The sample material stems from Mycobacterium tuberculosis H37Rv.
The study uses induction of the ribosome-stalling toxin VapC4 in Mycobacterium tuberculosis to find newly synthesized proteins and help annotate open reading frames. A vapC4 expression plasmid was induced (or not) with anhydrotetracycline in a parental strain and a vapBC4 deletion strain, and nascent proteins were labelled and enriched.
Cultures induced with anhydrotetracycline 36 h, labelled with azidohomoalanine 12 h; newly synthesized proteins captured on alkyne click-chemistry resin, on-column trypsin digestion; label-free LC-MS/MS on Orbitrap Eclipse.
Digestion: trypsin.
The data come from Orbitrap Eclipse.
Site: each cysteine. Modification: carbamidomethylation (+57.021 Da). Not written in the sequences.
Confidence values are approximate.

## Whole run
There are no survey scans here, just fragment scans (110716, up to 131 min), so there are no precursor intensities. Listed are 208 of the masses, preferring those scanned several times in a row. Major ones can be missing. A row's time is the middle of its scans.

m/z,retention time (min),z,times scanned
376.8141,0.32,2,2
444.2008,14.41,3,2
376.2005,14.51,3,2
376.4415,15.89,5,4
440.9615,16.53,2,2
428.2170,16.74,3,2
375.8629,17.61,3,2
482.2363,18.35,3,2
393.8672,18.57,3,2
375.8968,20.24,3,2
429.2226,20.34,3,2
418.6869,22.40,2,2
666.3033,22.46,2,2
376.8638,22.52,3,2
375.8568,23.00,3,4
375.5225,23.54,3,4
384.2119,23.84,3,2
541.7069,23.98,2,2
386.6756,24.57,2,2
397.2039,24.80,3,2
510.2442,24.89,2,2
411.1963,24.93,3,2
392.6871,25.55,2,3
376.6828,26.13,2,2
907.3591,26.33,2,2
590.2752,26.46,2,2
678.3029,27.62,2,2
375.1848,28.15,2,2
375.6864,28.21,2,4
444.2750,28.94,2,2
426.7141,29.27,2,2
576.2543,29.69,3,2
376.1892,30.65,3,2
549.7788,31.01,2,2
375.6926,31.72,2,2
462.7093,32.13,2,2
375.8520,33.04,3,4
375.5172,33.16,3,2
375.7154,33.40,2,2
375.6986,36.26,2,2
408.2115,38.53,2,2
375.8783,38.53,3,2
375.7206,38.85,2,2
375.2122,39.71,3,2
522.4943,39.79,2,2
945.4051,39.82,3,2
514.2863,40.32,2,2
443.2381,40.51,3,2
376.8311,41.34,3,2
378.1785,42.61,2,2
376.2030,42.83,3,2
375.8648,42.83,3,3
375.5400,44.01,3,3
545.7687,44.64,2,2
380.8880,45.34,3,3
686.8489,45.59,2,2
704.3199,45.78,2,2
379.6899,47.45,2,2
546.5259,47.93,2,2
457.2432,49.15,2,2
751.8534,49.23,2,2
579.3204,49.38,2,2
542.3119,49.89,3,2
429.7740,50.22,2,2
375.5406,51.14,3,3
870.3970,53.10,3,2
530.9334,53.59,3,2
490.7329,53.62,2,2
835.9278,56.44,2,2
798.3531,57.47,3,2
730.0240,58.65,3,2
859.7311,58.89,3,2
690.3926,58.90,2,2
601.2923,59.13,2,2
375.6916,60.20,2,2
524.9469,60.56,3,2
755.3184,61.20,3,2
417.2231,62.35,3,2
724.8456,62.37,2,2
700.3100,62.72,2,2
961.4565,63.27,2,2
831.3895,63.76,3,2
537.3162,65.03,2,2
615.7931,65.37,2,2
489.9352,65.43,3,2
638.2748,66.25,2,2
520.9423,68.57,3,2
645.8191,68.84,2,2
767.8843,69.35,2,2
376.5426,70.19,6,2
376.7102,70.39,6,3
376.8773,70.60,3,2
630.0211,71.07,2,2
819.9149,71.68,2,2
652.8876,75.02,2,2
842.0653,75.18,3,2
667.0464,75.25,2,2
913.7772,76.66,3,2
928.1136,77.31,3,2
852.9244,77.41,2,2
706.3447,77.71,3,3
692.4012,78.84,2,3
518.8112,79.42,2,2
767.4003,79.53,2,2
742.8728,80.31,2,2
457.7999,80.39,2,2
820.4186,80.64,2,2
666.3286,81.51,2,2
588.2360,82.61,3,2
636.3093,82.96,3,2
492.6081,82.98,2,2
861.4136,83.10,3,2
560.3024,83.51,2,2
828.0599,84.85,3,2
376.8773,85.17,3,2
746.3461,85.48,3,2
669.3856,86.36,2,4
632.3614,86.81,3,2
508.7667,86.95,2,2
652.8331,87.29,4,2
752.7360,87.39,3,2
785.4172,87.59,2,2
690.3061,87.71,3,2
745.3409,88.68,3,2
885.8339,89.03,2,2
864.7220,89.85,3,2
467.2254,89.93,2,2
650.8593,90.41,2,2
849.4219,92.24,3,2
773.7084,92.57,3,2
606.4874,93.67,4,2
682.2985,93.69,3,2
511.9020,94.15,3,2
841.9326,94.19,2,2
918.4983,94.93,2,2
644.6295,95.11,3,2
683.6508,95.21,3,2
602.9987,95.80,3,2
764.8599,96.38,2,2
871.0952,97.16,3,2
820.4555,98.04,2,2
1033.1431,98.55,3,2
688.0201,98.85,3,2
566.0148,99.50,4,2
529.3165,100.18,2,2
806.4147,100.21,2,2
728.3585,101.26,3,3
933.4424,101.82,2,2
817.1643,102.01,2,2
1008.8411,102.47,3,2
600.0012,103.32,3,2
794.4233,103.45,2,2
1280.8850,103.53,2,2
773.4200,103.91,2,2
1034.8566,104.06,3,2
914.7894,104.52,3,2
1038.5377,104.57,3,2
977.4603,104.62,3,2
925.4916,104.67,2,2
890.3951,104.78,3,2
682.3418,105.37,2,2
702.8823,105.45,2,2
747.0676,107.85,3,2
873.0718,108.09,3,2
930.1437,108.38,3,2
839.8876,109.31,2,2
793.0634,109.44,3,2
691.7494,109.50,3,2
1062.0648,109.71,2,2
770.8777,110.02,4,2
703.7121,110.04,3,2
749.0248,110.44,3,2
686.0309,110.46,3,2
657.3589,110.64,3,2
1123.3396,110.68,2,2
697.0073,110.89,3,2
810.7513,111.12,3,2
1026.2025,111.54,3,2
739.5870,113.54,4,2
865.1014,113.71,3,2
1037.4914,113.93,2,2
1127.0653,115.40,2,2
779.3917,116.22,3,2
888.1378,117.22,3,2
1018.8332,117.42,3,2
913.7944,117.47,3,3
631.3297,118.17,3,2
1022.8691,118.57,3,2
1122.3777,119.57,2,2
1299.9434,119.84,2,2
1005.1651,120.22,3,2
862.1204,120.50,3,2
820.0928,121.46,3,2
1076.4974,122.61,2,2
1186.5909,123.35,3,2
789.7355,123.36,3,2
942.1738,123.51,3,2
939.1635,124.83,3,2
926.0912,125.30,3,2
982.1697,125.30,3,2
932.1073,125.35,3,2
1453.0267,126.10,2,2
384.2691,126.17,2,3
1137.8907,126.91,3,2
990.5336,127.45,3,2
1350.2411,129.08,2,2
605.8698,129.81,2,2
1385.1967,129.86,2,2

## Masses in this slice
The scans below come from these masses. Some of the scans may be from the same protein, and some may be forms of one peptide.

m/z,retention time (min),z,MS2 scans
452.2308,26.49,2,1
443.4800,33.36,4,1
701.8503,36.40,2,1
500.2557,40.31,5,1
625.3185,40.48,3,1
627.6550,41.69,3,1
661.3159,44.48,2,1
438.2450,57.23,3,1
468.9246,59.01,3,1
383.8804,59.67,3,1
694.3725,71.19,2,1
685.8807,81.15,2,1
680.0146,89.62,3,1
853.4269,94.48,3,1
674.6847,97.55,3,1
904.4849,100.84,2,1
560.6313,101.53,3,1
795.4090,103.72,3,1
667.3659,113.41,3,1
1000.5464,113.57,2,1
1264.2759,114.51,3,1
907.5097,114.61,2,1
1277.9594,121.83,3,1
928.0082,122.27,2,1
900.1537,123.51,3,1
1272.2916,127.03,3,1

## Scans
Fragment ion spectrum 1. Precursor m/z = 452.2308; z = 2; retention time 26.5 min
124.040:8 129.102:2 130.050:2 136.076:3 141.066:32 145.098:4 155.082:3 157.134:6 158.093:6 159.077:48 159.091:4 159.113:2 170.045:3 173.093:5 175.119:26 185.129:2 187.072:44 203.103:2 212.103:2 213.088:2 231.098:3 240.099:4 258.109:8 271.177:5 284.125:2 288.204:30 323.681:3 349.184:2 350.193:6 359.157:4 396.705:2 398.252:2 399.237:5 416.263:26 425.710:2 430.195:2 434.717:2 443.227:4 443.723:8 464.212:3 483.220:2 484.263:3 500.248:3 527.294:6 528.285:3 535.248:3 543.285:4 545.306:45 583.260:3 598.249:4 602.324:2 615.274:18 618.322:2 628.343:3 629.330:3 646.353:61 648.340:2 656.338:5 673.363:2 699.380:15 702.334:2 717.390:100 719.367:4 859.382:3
Best match: GEATEQLR (secure, 99%)
From: Acetolactate synthase large subunit IlvB1 (ilvB1, P9WG41)
Fragment matches:
145.10	int. AT-CO
155.08	int. AT-H2O
158.09	y1-NH3
159.08	a2
173.09	int. AT
175.12	y1
187.07	b2
203.10	int. TE-CO
213.09	int. TE-H2O
231.10	int. TE
240.10	b3-H2O
258.11	b3
271.18	y2-NH3
288.20	y2
323.68	y5++
350.19	y6-H2O++
359.16	b4
398.25	y3-H2O
399.24	y3-NH3
416.26	y3
430.20	int. ATEQ
443.23	prec-H2O++
443.72	prec-NH3++
527.29	y4-H2O
545.31	y4
598.25	b6-H2O
628.34	y5-H2O
629.33	y5-NH3
646.35	y5
699.38	y6-H2O
717.39	y6

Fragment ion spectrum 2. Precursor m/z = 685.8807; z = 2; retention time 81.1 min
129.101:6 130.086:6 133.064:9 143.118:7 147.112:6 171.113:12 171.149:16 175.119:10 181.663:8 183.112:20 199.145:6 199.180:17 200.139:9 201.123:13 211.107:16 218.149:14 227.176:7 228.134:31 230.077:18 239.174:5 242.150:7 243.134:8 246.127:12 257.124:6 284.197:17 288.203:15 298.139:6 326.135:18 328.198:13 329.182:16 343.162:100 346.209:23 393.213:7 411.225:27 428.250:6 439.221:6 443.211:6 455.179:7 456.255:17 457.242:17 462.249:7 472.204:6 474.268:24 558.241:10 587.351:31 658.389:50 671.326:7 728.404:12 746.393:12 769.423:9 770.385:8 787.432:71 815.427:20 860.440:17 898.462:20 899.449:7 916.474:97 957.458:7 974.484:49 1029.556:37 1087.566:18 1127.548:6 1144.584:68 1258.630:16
Best match: VALINNGNLGMVR (probable, 90%)
From: Acetolactate synthase large subunit IlvB1 (ilvB1, P9WG41)
Fragment matches:
143.12	a2
171.11	b2
175.12	y1
284.20	b3
462.25	y4
746.39	y7
860.44	y8
957.46	y9-NH3
974.48	y9
1087.57	y10
Apparently also in the isolation window: LNDLEEALQQAK/2 at m/z 686.36, with y1 147.11, y2 218.15, b2 228.13, b3 343.16, y3 346.21, y4 474.27, y5 587.35, y6 658.39, y7 787.43, y8 916.47, y9 1029.56, y10 1144.58, y11 1258.63

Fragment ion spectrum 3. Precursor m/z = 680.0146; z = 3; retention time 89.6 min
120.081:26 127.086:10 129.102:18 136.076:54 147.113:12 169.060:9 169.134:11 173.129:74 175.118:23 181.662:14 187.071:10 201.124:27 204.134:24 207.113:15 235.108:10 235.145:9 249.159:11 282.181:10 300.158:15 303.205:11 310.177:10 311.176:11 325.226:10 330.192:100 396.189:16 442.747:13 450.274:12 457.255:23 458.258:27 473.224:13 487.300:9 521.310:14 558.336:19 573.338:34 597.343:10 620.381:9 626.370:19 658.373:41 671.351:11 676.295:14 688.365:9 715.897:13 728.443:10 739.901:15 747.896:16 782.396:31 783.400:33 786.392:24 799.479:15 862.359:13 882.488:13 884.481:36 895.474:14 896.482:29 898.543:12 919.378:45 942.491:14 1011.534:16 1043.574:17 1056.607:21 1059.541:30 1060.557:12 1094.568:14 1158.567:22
Best match: QNLGMPGM(ox)HGTVAAVAALQR (uncertain, 45%); else QNLGM(ox)PGMHGTVAAVAALQR (uncertain, 45%)
The peaks do not settle the modification site.
From: Acetolactate synthase large subunit IlvB1 (ilvB1, P9WG41)
Fragment matches for the first candidate:
175.12	y1
396.19	b4-NH3
487.30	y4
558.34	y5
597.34	y12++
715.90	y15-CH4SO++
728.44	y7
747.90	y15++
799.48	y8
898.54	y9
1056.61	y11
Apparently also in the isolation window: KITVSTTTGPGIPVDPSITR/3 at m/z 680.72, with y5 573.34, y6 688.37, y8 884.48, b11 1043.57

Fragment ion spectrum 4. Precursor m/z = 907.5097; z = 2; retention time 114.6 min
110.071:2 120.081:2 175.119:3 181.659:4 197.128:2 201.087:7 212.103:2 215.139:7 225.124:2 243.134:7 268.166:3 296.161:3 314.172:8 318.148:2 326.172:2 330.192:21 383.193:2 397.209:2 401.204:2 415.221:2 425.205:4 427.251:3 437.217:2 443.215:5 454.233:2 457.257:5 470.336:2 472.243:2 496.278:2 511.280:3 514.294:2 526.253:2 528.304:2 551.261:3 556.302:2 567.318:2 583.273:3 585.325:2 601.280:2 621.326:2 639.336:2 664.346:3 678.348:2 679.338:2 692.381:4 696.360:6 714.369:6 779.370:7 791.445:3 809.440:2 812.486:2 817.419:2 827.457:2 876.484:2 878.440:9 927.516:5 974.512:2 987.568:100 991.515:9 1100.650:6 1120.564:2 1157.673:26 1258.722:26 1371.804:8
Best match: ELAELTGIPVVTTLMAR (secure, 99%)
From: Acetolactate synthase large subunit IlvB1 (ilvB1, P9WG41)
Fragment matches:
175.12	y1
197.13	int. PV
201.09	int. AE
215.14	a2
225.12	b2-H2O
243.13	b2
268.17	int. GIP
296.16	b3-H2O
314.17	b3
401.20	int. ELTG
415.22	a4
425.21	b4-H2O
443.22	b4
528.30	a5
556.30	b5
639.34	b6-H2O
692.38	y6
696.36	b7-H2O
714.37	b7
791.45	y7
809.44	b8-H2O
827.46	b8
987.57	y9
1100.65	y10
1157.67	y11
1258.72	y12
1371.80	y13

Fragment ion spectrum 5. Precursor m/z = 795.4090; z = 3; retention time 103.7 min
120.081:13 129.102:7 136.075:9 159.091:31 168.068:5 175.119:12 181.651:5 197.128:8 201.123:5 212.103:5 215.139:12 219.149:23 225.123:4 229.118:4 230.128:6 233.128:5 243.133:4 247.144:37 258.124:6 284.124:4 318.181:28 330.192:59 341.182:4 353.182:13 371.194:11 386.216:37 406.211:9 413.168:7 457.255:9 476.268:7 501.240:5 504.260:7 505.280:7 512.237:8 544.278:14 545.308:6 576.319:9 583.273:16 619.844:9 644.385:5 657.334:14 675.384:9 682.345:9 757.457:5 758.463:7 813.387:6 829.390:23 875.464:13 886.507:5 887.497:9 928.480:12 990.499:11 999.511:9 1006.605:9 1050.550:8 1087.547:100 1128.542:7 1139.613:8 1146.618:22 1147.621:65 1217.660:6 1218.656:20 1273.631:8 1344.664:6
Best match: LPAVVGYEVAGTVEAVGDGVDPNR (probable, 90%)
From: Possible oxidoreductase FadB5 (fadB5, O07721)
Fragment matches:
136.08	imm(Y)
175.12	y1
386.22	y3
501.24	y4
583.27	y5-NH3
657.33	y6
829.39	y8
1087.55	y22++
1128.54	y11
1139.61	b12-H2O
Apparently also in the isolation window: VFAWPDAEVAVMGAK/2 at m/z 795.91, with b2 247.14, b3 318.18, y4 406.21, b4 504.26, y5 505.28, y6 576.32, y7 675.38, y9 875.46, y10 990.50, y12 1273.63, y13 1344.66

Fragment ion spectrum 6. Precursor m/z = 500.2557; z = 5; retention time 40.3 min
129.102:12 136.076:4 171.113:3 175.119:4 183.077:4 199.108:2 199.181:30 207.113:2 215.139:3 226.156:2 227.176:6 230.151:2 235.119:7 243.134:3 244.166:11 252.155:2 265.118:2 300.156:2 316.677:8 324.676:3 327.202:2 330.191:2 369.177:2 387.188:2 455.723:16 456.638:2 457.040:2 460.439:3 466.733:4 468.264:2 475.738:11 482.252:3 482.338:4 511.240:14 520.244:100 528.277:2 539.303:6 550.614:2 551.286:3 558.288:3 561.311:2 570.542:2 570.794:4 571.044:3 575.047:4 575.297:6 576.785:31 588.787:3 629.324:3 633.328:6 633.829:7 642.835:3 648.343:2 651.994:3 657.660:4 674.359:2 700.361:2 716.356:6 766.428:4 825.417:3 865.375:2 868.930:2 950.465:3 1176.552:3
Best match: (ac)-SAPTKPHSPTFKPEPHSAANEPK (probable, 90%)
From: Acetolactate synthase large subunit IlvB1 (ilvB1, P9WG41)
Fragment matches:
129.10	y1-H2O
183.08	b2-H2O
226.16	y2-H2O
244.17	y2
466.73	y9-H2O++
475.74	y9++
550.61	y15+++
558.29	y5
588.79	y11++
629.32	y6
657.66	y18+++
700.36	y19+++
716.36	y7
825.42	y15++
868.93	y16++
950.47	y9
1176.55	y11

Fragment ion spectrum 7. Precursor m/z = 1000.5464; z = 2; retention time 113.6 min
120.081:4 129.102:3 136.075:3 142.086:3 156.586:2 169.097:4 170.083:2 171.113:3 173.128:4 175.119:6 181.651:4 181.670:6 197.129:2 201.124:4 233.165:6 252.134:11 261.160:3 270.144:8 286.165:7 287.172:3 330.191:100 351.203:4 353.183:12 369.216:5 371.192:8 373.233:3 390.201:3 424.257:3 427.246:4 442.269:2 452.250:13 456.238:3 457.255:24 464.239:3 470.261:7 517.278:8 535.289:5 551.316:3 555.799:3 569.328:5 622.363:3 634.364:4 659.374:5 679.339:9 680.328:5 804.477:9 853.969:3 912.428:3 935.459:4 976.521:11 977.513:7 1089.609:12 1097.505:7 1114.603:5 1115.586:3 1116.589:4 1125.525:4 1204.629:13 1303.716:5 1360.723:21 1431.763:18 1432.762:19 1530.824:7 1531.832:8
Best match: TPATVVAGVDLGDAVFAAAVR (secure, 99%)
From: Nonaprenyl diphosphate synthase (grcC1, O06428)
Fragment matches:
120.08	imm(F)
171.11	a2
175.12	y1
252.13	b3-H2O
270.14	b3
353.18	b4-H2O
369.22	int. PATV
371.19	b4
442.27	a5
452.25	b5-H2O
470.26	b5
551.32	b6-H2O
569.33	b6
634.36	y6
804.48	y8
976.52	y10
1089.61	y11
1204.63	y12
1360.72	y14
1431.76	y15
1432.76	y15 13C
1530.82	y16
1531.83	y16 13C

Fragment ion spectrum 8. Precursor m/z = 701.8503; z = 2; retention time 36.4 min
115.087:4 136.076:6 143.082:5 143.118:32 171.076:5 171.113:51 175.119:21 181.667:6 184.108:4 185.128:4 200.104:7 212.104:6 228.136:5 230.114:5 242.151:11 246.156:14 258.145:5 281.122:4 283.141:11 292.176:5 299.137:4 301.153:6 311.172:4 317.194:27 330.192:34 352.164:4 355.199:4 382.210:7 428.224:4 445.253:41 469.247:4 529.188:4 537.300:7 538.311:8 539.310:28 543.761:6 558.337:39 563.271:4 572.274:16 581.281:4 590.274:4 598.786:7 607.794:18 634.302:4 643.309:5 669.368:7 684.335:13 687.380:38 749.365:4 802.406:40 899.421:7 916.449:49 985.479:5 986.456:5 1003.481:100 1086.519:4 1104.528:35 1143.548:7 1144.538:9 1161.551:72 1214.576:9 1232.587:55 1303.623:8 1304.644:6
Best match: VAAGTSNDEIQAAR (secure, 99%)
From: Acetolactate synthase large subunit IlvB1 (ilvB1, P9WG41)
Fragment matches:
115.09	int. AA-CO
143.08	int. AA
143.12	a2
171.11	b2
175.12	y1
200.10	int. QA
212.10	int. AGT-H2O
230.11	int. AGT
242.15	b3
246.16	y2
301.15	int. AAGT
317.19	y3
382.21	b5-H2O
428.22	y4-NH3
445.25	y4
543.76	y10-H2O++
558.34	y5
572.27	y11-H2O++
581.28	y11++
607.79	y12-H2O++
643.31	y13-H2O++
669.37	y6-H2O
687.38	y6
802.41	y7
899.42	y8-NH3
916.45	y8
985.48	y9-H2O
986.46	y9-NH3
1003.48	y9
1104.53	y10
1143.55	y11-H2O
1161.55	y11
1214.58	y12-H2O
1232.59	y12
1303.62	y13

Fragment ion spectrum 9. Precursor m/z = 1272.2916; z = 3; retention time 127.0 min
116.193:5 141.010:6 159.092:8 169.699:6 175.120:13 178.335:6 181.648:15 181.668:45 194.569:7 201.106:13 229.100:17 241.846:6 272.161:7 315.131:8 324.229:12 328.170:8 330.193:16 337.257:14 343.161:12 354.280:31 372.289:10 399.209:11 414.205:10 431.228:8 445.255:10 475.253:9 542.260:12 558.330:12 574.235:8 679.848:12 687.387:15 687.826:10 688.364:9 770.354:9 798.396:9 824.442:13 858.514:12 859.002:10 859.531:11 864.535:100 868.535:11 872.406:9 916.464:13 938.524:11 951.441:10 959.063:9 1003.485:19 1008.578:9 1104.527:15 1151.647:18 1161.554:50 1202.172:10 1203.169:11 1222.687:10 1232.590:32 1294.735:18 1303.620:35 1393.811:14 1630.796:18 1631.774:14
Best match: AINDCPVVIDFIVGADAQVWPMVAAGTSNDEIQAAR with an M+1 precursor (probable, 90%)
From: Acetolactate synthase large subunit IlvB1 (ilvB1, P9WG41)
Fragment matches:
159.09	imm(W)
175.12	y1
315.13	int. DAQ
328.17	int. PMV
343.16	int. IND
399.21	int. PMVA
414.21	b4
445.26	y4
558.33	y5
574.24	b5
687.39	y6
770.35	b7
916.46	y8
1003.49	y9
1104.53	y10
1161.55	y11
1232.59	y12
1303.62	y13
1630.80	y16

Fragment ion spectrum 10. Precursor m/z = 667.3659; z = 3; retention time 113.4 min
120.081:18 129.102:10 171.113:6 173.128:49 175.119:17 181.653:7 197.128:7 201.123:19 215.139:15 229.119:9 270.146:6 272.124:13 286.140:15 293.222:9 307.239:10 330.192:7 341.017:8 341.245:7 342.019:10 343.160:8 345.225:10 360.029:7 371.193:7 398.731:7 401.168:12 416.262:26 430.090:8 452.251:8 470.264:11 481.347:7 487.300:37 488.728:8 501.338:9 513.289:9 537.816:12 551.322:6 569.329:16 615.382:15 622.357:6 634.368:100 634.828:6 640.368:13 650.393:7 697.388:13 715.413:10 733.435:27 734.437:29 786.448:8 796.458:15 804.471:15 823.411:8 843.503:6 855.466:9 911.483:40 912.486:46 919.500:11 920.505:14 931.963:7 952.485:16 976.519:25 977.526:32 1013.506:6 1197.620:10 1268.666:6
Same neutral mass as scan 7, at another charge and at about the same time. Recurring here: scan 7's b3, b4, b5, b6, y1, y6, y8 and y10.
Best match: TPATVVAGVDLGDAVFAAAVR (secure, 99%)
From: Nonaprenyl diphosphate synthase (grcC1, O06428)
Fragment matches:
120.08	imm(F)
171.11	a2
173.13	int. TV-CO
175.12	y1
201.12	int. TV
229.12	int. DL
270.15	b3
272.12	int. GVD
286.14	int. DLG
343.16	int. AGVD
345.23	y3
371.19	b4
401.17	int. DLGD
416.26	y4
452.25	b5-H2O
470.26	b5
487.30	y5
551.32	b6-H2O
569.33	b6
622.36	b7-H2O
634.37	y6
640.37	b7
697.39	b8
733.44	y7
796.46	b9
804.47	y8
911.48	b10
912.49	b10 13C
919.50	y9
976.52	y10

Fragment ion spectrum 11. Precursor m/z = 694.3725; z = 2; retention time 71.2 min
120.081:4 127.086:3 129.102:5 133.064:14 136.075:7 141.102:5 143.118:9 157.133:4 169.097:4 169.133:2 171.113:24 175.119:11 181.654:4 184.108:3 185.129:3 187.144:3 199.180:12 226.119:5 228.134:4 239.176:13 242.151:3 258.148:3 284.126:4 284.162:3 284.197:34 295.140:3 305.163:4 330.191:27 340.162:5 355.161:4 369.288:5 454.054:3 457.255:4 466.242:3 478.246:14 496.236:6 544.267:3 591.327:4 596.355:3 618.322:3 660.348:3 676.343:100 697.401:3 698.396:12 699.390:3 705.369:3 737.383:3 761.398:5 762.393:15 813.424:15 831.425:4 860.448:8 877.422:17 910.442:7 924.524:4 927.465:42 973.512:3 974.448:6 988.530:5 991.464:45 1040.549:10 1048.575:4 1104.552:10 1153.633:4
Compared with scan 2, the neutral mass is about 16.98 Da heavier. Shared peaks include scan 2's b2, b3 and y1. Moved by the same mass: scan 2's y8 to 877.42, y9 to 991.46, y10 to 1104.55.
Best match: VALINN(deam)GNLGM(ox)VR (secure, 99%)
From: Acetolactate synthase large subunit IlvB1 (ilvB1, P9WG41)
Fragment matches:
143.12	a2
171.11	b2
175.12	y1
284.20	b3
478.25	y4
496.24	y9++
544.27	y10-NH3++
591.33	y5
698.40	y7-CH4SO
705.37	y6
762.39	y7
813.42	y8-CH4SO
877.42	y8
927.47	y9-CH4SO
974.45	y9-NH3
991.46	y9
1040.55	y10-CH4SO
1104.55	y10
1153.63	y11-CH4SO

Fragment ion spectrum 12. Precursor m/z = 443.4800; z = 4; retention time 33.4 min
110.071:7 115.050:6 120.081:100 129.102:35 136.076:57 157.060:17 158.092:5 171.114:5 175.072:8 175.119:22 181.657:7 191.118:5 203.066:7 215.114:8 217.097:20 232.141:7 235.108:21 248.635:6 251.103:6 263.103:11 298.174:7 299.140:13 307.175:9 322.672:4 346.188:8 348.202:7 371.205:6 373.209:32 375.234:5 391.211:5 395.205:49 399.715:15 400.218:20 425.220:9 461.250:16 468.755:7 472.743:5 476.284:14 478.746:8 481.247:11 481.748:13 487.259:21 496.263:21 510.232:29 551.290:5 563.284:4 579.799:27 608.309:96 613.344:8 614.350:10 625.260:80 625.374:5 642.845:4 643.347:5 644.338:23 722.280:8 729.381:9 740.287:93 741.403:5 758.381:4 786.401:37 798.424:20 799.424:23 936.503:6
Best match: M(ox)ELPGYKPNTKPHSR (probable, 90%)
From: Acetolactate synthase large subunit IlvB1 (ilvB1, P9WG41)
Fragment matches:
110.07	imm(H)
136.08	imm(Y)
158.09	y1-NH3
175.12	y1
248.64	y4++
346.19	y12++++
461.25	y12+++
468.76	y8++
496.26	y4
642.85	y11++
643.35	y11++ 13C
936.50	y8
Apparently also in the isolation window: SDYYGGAHTTVR/3 at m/z 442.87, with b2 203.07, y3 375.23, y4 476.28, y5 613.34, y7 741.40, y8 798.42

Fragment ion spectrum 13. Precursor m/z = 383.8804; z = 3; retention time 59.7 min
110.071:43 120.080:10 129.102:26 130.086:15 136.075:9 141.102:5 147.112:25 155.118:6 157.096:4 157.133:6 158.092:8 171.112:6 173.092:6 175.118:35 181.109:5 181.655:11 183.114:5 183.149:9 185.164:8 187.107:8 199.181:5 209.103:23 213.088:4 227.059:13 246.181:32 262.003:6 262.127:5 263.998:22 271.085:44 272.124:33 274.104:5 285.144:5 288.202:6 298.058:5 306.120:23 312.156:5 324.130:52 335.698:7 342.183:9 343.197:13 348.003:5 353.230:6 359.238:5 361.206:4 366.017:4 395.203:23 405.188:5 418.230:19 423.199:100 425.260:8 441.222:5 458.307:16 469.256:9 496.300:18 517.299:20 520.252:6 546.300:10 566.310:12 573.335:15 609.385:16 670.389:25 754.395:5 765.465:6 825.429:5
Best match: HADVPIVGDVK (secure, 99%)
From: Acetolactate synthase large subunit IlvB1 (ilvB1, P9WG41)
Fragment matches:
110.07	imm(H)
129.10	y1-H2O
130.09	y1-NH3
147.11	y1
157.10	int. VG
181.11	y3++
209.10	b2
246.18	y2
272.12	int. VGD
306.12	b3-H2O
312.16	int. DVP
324.13	b3
343.20	y3-H2O
361.21	y3
395.20	a4
405.19	b4-H2O
418.23	y4
423.20	b4
517.30	y5
520.25	b5

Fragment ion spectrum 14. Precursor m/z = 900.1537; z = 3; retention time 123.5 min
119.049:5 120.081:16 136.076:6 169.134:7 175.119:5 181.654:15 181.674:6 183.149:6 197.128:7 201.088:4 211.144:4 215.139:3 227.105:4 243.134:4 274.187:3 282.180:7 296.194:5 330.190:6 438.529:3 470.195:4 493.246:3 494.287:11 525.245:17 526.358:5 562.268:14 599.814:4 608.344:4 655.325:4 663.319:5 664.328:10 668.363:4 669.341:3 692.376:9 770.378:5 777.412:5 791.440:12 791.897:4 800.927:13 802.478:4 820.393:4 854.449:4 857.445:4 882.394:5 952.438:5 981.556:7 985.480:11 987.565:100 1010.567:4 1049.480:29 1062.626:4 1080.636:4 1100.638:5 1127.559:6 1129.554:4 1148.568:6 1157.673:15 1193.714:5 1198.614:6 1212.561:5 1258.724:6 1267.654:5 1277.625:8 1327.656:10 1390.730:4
Compared with scan 4, the neutral mass is about 884.43 Da heavier. The peaks in common include that scan's y1, y6, y7, y9, y10, y11 and y12. Shifted by that mass: scan 4's b2 to 1127.56 (b10 here), b3 to 1198.61 (b11 here), b4 to 1327.66 (b12 here).
Best match: GEATEQLRELAELTGIPVVTTLMAR (probable, 90%)
From: Acetolactate synthase large subunit IlvB1 (ilvB1, P9WG41)
Fragment matches:
175.12	y1
296.19	int. PVV
470.20	b5-H2O
494.29	y9++
599.81	b11++
655.33	b12-H2O++
664.33	b12++
692.38	y6
791.44	y7
987.57	y9
1100.64	y10
1127.56	b10
1157.67	y11
1198.61	b11
1258.72	y12
1327.66	b12

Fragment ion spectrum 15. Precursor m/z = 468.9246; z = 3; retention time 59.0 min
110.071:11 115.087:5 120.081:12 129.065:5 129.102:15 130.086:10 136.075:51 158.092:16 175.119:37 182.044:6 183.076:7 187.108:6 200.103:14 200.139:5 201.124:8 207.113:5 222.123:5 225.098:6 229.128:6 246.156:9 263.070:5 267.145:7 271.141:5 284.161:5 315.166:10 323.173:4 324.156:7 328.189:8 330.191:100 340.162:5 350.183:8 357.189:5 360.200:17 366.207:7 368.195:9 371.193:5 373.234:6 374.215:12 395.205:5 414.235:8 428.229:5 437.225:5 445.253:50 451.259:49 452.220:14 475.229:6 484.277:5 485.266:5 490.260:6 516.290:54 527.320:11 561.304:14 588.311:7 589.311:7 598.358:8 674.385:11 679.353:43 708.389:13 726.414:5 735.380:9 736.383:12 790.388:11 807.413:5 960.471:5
Best match: AKDVLAQYAAQAR (secure, 99%)
From: Nonaprenyl diphosphate synthase (grcC1, O06428)
Fragment matches:
136.08	imm(Y)
158.09	y1-NH3
175.12	y1
200.10	int. AQ
200.14	b2
229.13	y2-NH3
246.16	y2
271.14	int. AAQ
315.17	b3
328.19	int. DVL
357.19	y3-NH3
374.22	y3
414.24	b4
428.23	y4-NH3
445.25	y4
516.29	y5
527.32	b5
598.36	b6
679.35	y6
726.41	b7
790.39	y7-NH3
807.41	y7
Apparently also in the isolation window: TTQISHFIDGQR/3 at m/z 468.24, with y3 360.20, y4 475.23, y5 588.31, y6 735.38

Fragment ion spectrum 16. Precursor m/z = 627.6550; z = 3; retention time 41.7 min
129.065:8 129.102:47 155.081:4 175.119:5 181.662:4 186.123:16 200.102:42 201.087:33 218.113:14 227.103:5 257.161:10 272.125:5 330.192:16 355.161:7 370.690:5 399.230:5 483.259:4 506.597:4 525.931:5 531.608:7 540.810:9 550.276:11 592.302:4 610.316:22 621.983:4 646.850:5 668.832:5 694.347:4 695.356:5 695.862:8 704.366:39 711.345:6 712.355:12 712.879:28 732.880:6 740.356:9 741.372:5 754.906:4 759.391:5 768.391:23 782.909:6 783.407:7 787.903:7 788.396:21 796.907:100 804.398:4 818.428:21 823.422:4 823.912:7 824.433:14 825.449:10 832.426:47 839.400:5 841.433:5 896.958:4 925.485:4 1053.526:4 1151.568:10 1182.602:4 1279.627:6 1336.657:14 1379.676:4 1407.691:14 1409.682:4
Best match: AGKPEQTLVRPDDQGAQA (secure, 99%)
From: Prephenate dehydratase (pheA, P9WIC3)
Fragment matches:
129.07	b2
186.12	int. GK
200.10	y2-H2O
201.09	y2-NH3
218.11	y2
227.10	int. PE
257.16	b3
272.13	y3-NH3
355.16	int. PEQ
483.26	b5
540.81	b10++
621.98	prec-NH3+++
646.85	b12++
694.35	b7-H2O
695.36	b13-H2O++
695.86	b13-NH3++
704.37	b13++
712.36	b7
759.39	b14-H2O++
768.39	b14++
787.90	b15-H2O++
788.40	b15-NH3++
796.91	b15++
804.40	y15-NH3++
823.42	b16-H2O++
823.91	b16-NH3++
825.45	b8
832.43	b16++
896.96	y17-NH3++
1151.57	y11-H2O

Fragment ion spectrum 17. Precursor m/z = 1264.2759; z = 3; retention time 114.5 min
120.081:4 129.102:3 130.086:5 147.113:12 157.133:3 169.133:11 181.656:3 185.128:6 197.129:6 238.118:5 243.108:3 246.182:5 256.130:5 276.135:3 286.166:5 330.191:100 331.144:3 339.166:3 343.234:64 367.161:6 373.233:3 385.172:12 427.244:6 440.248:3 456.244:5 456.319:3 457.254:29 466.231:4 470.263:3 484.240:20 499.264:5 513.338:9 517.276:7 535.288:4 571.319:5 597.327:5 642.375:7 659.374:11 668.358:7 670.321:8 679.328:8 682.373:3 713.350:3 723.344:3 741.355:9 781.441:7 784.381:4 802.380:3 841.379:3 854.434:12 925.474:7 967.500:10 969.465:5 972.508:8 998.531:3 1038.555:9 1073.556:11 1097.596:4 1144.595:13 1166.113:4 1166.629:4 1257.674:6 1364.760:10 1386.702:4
Best match: IALPGTEVWAIDGDGCFQMTNQELATCAVEGIPVK (probable, 90%)
From: Acetolactate synthase large subunit IlvB1 (ilvB1, P9WG41)
Fragment matches:
120.08	imm(F)
129.10	y1-H2O
130.09	y1-NH3
147.11	y1
157.13	a2
185.13	b2
238.12	int. PGT-H2O
246.18	y2
256.13	int. PGT
331.14	int. CAV
343.23	y3
385.17	int. PGTE
456.32	y4
484.24	int. PGTEV
513.34	y5
642.38	y6
670.32	int. PGTEVW
682.37	b7
781.44	b8
972.51	y9
1038.56	b10
1073.56	y10
1144.60	y11
1257.67	y12
1386.70	y13

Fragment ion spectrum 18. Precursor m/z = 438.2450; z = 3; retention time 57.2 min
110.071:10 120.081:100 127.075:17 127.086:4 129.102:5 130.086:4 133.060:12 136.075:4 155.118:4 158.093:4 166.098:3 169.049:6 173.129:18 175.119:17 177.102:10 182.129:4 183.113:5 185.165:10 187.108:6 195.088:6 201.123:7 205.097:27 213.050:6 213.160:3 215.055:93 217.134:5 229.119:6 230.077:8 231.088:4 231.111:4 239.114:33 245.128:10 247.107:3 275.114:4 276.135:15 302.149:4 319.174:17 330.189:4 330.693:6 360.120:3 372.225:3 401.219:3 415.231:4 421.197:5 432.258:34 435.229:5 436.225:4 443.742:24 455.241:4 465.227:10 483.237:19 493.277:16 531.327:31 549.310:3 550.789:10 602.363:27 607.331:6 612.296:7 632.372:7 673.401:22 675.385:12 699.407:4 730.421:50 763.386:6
Best match: VLDVPEESIRR (secure, 99%)
From: Conserved protein (Rv2405, P71738)
Fragment matches:
158.09	y1-NH3
175.12	y1
185.17	a2
213.16	b2
330.69	y5++
435.23	y7-NH3++
443.74	y7++
493.28	y8++
550.79	y9++
607.33	y10++

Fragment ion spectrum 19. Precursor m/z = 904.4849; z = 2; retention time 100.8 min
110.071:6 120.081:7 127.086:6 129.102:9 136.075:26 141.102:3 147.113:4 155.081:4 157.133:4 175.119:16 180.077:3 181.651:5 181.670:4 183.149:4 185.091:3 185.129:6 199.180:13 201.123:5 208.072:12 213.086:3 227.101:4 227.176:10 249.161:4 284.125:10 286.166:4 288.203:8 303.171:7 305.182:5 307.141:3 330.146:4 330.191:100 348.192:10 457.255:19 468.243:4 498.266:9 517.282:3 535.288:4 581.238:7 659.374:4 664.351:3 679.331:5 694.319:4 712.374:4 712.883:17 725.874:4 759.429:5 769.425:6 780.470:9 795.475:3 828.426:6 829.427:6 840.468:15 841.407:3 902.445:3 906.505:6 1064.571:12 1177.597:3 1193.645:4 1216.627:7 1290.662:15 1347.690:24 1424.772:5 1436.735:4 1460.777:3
Best match: IAYLGPEGTFTEAALVR (secure, 99%)
From: Prephenate dehydratase (pheA, P9WIC3)
Fragment matches:
120.08	imm(F)
136.08	imm(Y)
157.13	a2
175.12	y1
185.13	b2
284.13	int. GPE
348.19	b3
759.43	y7
902.45	b9
906.51	y8
1064.57	y10
1290.66	y12
1347.69	y13
1460.78	y14

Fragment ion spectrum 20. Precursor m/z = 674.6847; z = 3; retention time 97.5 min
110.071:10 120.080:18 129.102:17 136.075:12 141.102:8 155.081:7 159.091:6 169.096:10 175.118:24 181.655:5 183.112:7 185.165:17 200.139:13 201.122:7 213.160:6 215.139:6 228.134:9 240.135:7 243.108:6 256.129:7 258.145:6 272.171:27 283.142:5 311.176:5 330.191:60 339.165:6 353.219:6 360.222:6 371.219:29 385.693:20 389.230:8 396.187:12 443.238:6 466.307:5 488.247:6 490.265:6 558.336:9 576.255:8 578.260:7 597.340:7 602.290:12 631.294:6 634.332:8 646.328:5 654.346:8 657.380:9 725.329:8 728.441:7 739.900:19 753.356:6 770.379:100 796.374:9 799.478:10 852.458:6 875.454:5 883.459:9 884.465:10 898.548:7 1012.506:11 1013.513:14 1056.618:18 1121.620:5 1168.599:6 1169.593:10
Best match: QNLGMPGMHGTVAAVAALQR (probable, 90%)
From: Acetolactate synthase large subunit IlvB1 (ilvB1, P9WG41)
Fragment matches:
110.07	imm(H)
175.12	y1
243.11	b2
339.17	b3-NH3
396.19	b4-NH3
558.34	y5
597.34	y12++
654.35	y13-NH3++
728.44	y7
739.90	y15++
799.48	y8
898.55	y9
1056.62	y11
Apparently also in the isolation window: LVGTLPASLGVEIPANSEPR/3 at m/z 674.04, with b2 213.16, y2 272.17, y4 488.25, y5 602.29, y7 770.38, y8 883.46, y9 1012.51, y11 1168.60

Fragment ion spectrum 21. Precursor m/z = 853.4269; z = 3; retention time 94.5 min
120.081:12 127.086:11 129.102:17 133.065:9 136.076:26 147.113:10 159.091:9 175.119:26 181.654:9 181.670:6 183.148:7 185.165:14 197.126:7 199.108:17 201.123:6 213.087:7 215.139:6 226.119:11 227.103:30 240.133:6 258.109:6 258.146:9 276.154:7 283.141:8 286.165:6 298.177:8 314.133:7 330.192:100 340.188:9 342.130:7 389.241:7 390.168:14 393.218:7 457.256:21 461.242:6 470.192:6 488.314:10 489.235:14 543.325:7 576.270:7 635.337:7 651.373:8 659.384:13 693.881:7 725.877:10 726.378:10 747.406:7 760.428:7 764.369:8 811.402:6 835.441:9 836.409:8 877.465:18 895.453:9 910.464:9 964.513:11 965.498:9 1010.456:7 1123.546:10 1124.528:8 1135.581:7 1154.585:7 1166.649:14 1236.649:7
Best match: KTYPLSYGPQSDGSLSPEYVIEK (probable, 90%)
From: Acetolactate synthase large subunit IlvB1 (ilvB1, P9WG41)
Fragment matches:
129.10	y1-H2O
136.08	imm(Y)
147.11	y1
258.15	y2-H2O
276.15	y2
389.24	y3
393.22	b3
488.31	y4
651.37	y5
835.44	b7-H2O
836.41	b7-NH3
877.47	y7
910.46	b8
964.51	y8
1135.58	b10

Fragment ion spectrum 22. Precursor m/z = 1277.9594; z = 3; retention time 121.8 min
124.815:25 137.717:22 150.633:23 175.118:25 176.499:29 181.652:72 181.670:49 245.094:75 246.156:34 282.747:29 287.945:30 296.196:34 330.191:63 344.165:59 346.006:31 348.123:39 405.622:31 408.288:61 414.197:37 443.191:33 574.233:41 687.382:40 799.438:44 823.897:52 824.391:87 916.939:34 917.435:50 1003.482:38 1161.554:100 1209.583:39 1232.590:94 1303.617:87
Best match: AINDCPVVIDFIVGADAQVWPM(ox)VAAGTSNDEIQAAR with an M+2 precursor (probable, 90%)
From: Acetolactate synthase large subunit IlvB1 (ilvB1, P9WG41)
Fragment matches:
175.12	y1
246.16	y2
296.20	int. PVV
344.17	int. PM(ox)V
414.20	b4
574.23	b5
687.38	y6
823.90	y16++
916.94	y17++
917.44	y17++ 13C
1003.48	y9
1161.55	y11
1232.59	y12
1303.62	y13

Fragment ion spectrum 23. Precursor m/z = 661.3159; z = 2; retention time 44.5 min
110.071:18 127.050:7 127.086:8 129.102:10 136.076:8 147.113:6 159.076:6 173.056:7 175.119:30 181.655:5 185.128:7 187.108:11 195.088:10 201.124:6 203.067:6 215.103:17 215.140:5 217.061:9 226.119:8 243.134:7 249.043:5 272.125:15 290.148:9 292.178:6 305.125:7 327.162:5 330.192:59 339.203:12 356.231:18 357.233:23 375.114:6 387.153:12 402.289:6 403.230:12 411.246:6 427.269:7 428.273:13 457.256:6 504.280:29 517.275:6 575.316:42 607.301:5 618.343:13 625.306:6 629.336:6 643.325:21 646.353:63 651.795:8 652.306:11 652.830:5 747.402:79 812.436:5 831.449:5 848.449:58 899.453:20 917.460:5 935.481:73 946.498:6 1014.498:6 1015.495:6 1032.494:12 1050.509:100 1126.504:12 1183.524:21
Best match: GDVDSTTAATLDR (secure, 99%)
From: Multidomain regulatory protein Rv1364c (Rv1364c, P9WLZ7) (or a close relative)
Fragment matches:
173.06	b2
175.12	y1
187.11	int. DV-CO
203.07	int. DS
215.10	int. DV
215.14	int. TL
272.13	b3
290.15	y2
387.15	b4
403.23	y3
504.28	y4
575.32	y5
646.35	y6
652.31	prec-H2O++
747.40	y7
848.45	y8
935.48	y9
1032.49	b11
1050.51	y10

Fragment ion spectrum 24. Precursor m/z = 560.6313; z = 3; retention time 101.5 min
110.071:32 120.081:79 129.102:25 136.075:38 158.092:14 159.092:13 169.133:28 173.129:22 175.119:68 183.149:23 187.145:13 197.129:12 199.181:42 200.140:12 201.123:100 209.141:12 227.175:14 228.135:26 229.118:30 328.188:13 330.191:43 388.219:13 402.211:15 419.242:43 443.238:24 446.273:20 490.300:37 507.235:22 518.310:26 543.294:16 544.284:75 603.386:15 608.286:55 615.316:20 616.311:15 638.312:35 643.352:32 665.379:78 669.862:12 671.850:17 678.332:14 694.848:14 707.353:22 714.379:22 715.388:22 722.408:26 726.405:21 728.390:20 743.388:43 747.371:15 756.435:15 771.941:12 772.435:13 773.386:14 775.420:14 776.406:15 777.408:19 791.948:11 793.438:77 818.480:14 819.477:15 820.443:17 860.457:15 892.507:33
Best match: IIADTFAQLVTGQM(ox)R (probable, 90%)
From: Nonaprenyl diphosphate synthase (grcC1, O06428)
Fragment matches:
120.08	imm(F)
158.09	y1-NH3
175.12	y1
199.18	a2
227.18	b2
402.21	y7-NH3++
443.24	y4-CH4SO
507.24	y4
544.28	y5-CH4SO
608.29	y5
643.35	b6-H2O
707.35	y6
714.38	b7-H2O
756.44	y7-CH4SO
820.44	y7
860.46	b8

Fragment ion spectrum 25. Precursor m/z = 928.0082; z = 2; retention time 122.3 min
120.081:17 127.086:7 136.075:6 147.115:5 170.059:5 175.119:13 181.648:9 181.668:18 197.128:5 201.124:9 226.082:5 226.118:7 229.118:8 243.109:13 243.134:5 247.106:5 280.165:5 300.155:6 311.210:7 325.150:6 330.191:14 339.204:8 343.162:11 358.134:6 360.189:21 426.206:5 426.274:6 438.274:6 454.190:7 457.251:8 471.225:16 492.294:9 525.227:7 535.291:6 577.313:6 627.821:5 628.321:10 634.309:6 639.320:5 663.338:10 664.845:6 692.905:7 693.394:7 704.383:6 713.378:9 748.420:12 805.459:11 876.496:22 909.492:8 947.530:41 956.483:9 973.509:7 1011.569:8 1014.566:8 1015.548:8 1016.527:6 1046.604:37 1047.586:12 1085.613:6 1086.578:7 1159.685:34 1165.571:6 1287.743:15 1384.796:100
Best match: IDNQPGALVAALAEFGIR (secure, 99%)
From: Prephenate dehydratase (pheA, P9WIC3)
Fragment matches:
120.08	imm(F)
175.12	y1
201.12	a2
226.12	int. QP
229.12	b2
243.11	int. NQ
325.15	b3-H2O
339.20	int. PGAL
343.16	b3
358.13	int. DNQ
438.27	int. PGALV
454.19	b4-NH3
471.23	b4
492.29	y4
692.91	y14++
748.42	y15-NH3++
805.46	y7
876.50	y8
947.53	y9
1046.60	y10
1159.69	y11
1287.74	y13
1384.80	y14

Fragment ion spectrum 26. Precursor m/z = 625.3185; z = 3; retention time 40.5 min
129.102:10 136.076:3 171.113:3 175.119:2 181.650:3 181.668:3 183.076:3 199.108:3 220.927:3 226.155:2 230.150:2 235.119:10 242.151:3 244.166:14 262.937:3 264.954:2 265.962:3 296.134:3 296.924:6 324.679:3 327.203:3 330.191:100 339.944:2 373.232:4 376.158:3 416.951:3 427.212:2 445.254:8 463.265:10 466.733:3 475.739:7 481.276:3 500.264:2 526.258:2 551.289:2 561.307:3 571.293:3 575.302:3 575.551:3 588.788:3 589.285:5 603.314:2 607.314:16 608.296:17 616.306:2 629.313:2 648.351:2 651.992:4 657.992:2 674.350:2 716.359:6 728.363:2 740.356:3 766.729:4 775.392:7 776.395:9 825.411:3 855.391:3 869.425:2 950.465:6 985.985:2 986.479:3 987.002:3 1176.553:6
Against scan 6, this peptide measures about 623.31 Da lighter. The peaks in common include that scan's y2, y6, y7, y9, y9++, y11, y11++ and y15++.
Best match: HSPTFKPEPHSAANEPK (favoured, 80%)
From: Acetolactate synthase large subunit IlvB1 (ilvB1, P9WG41), if the peptide is right
Fragment matches:
129.10	y1-H2O
226.16	y2-H2O
244.17	y2
427.21	y8++
466.73	y9-H2O++
475.74	y9++
588.79	y11++
629.31	y6
716.36	y7
825.41	y15++
855.39	b16-H2O++
950.47	y9
1176.55	y11

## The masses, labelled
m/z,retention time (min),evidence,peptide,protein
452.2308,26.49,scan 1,GEATEQLR,ilvB1
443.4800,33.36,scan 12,M(ox)ELPGYKPNTKPHSR,ilvB1
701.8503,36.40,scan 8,VAAGTSNDEIQAAR,ilvB1
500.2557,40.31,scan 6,(ac)-SAPTKPHSPTFKPEPHSAANEPK,ilvB1
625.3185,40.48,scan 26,HSPTFKPEPHSAANEPK (uncertain),"ilvB1, if the peptide is right"
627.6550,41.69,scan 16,AGKPEQTLVRPDDQGAQA,pheA
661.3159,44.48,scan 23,GDVDSTTAATLDR,Rv1364c (or a close relative)
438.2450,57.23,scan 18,VLDVPEESIRR,Conserved protein (P71738)
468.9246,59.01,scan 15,AKDVLAQYAAQAR,grcC1
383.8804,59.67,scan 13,HADVPIVGDVK,ilvB1
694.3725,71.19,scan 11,VALINN(deam)GNLGM(ox)VR,ilvB1
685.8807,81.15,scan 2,VALINNGNLGMVR,ilvB1
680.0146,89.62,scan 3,QNLGMPGM(ox)HGTVAAVAALQR (site uncertain),ilvB1
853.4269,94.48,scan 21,KTYPLSYGPQSDGSLSPEYVIEK,ilvB1
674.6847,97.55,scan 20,QNLGMPGMHGTVAAVAALQR,ilvB1
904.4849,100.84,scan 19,IAYLGPEGTFTEAALVR,pheA
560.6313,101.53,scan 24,IIADTFAQLVTGQM(ox)R,grcC1
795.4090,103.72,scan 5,LPAVVGYEVAGTVEAVGDGVDPNR,fadB5
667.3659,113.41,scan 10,TPATVVAGVDLGDAVFAAAVR,grcC1
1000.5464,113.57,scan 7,TPATVVAGVDLGDAVFAAAVR,grcC1
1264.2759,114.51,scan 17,IALPGTEVWAIDGDGCFQMTNQELATCAVEGIPVK,ilvB1
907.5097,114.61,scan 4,ELAELTGIPVVTTLMAR,ilvB1
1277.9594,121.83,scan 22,AINDCPVVIDFIVGADAQVWPM(ox)VAAGTSNDEIQAAR with an M+2 precursor,ilvB1
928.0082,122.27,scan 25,IDNQPGALVAALAEFGIR,pheA
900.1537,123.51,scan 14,GEATEQLRELAELTGIPVVTTLMAR,ilvB1
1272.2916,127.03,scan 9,AINDCPVVIDFIVGADAQVWPMVAAGTSNDEIQAAR with an M+1 precursor,ilvB1

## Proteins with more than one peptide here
- Scans 1, 2, 3, 4, 6, 8, 9, 11, 12, 13, 14, 17, 20, 21 and 22: 12 peptides of Acetolactate synthase large subunit IlvB1 (ilvB1, P9WG41). These scans cover residues 2-24, 212-226, 252-276, 285-304, 347-357, 390-412, 467-514 and 569-604 of its 618 residues. Scan 26 may belong here too.
- Scans 7, 10, 15 and 24: 3 peptides of Nonaprenyl diphosphate synthase (grcC1, O06428). These scans cover residues 3-23, 146-160 and 296-308 of its 335 residues.
- Scans 16, 19 and 25: 3 peptides of Prephenate dehydratase (pheA, P9WIC3). These scans cover residues 4-20, 208-225 and 304-321 of its 321 residues.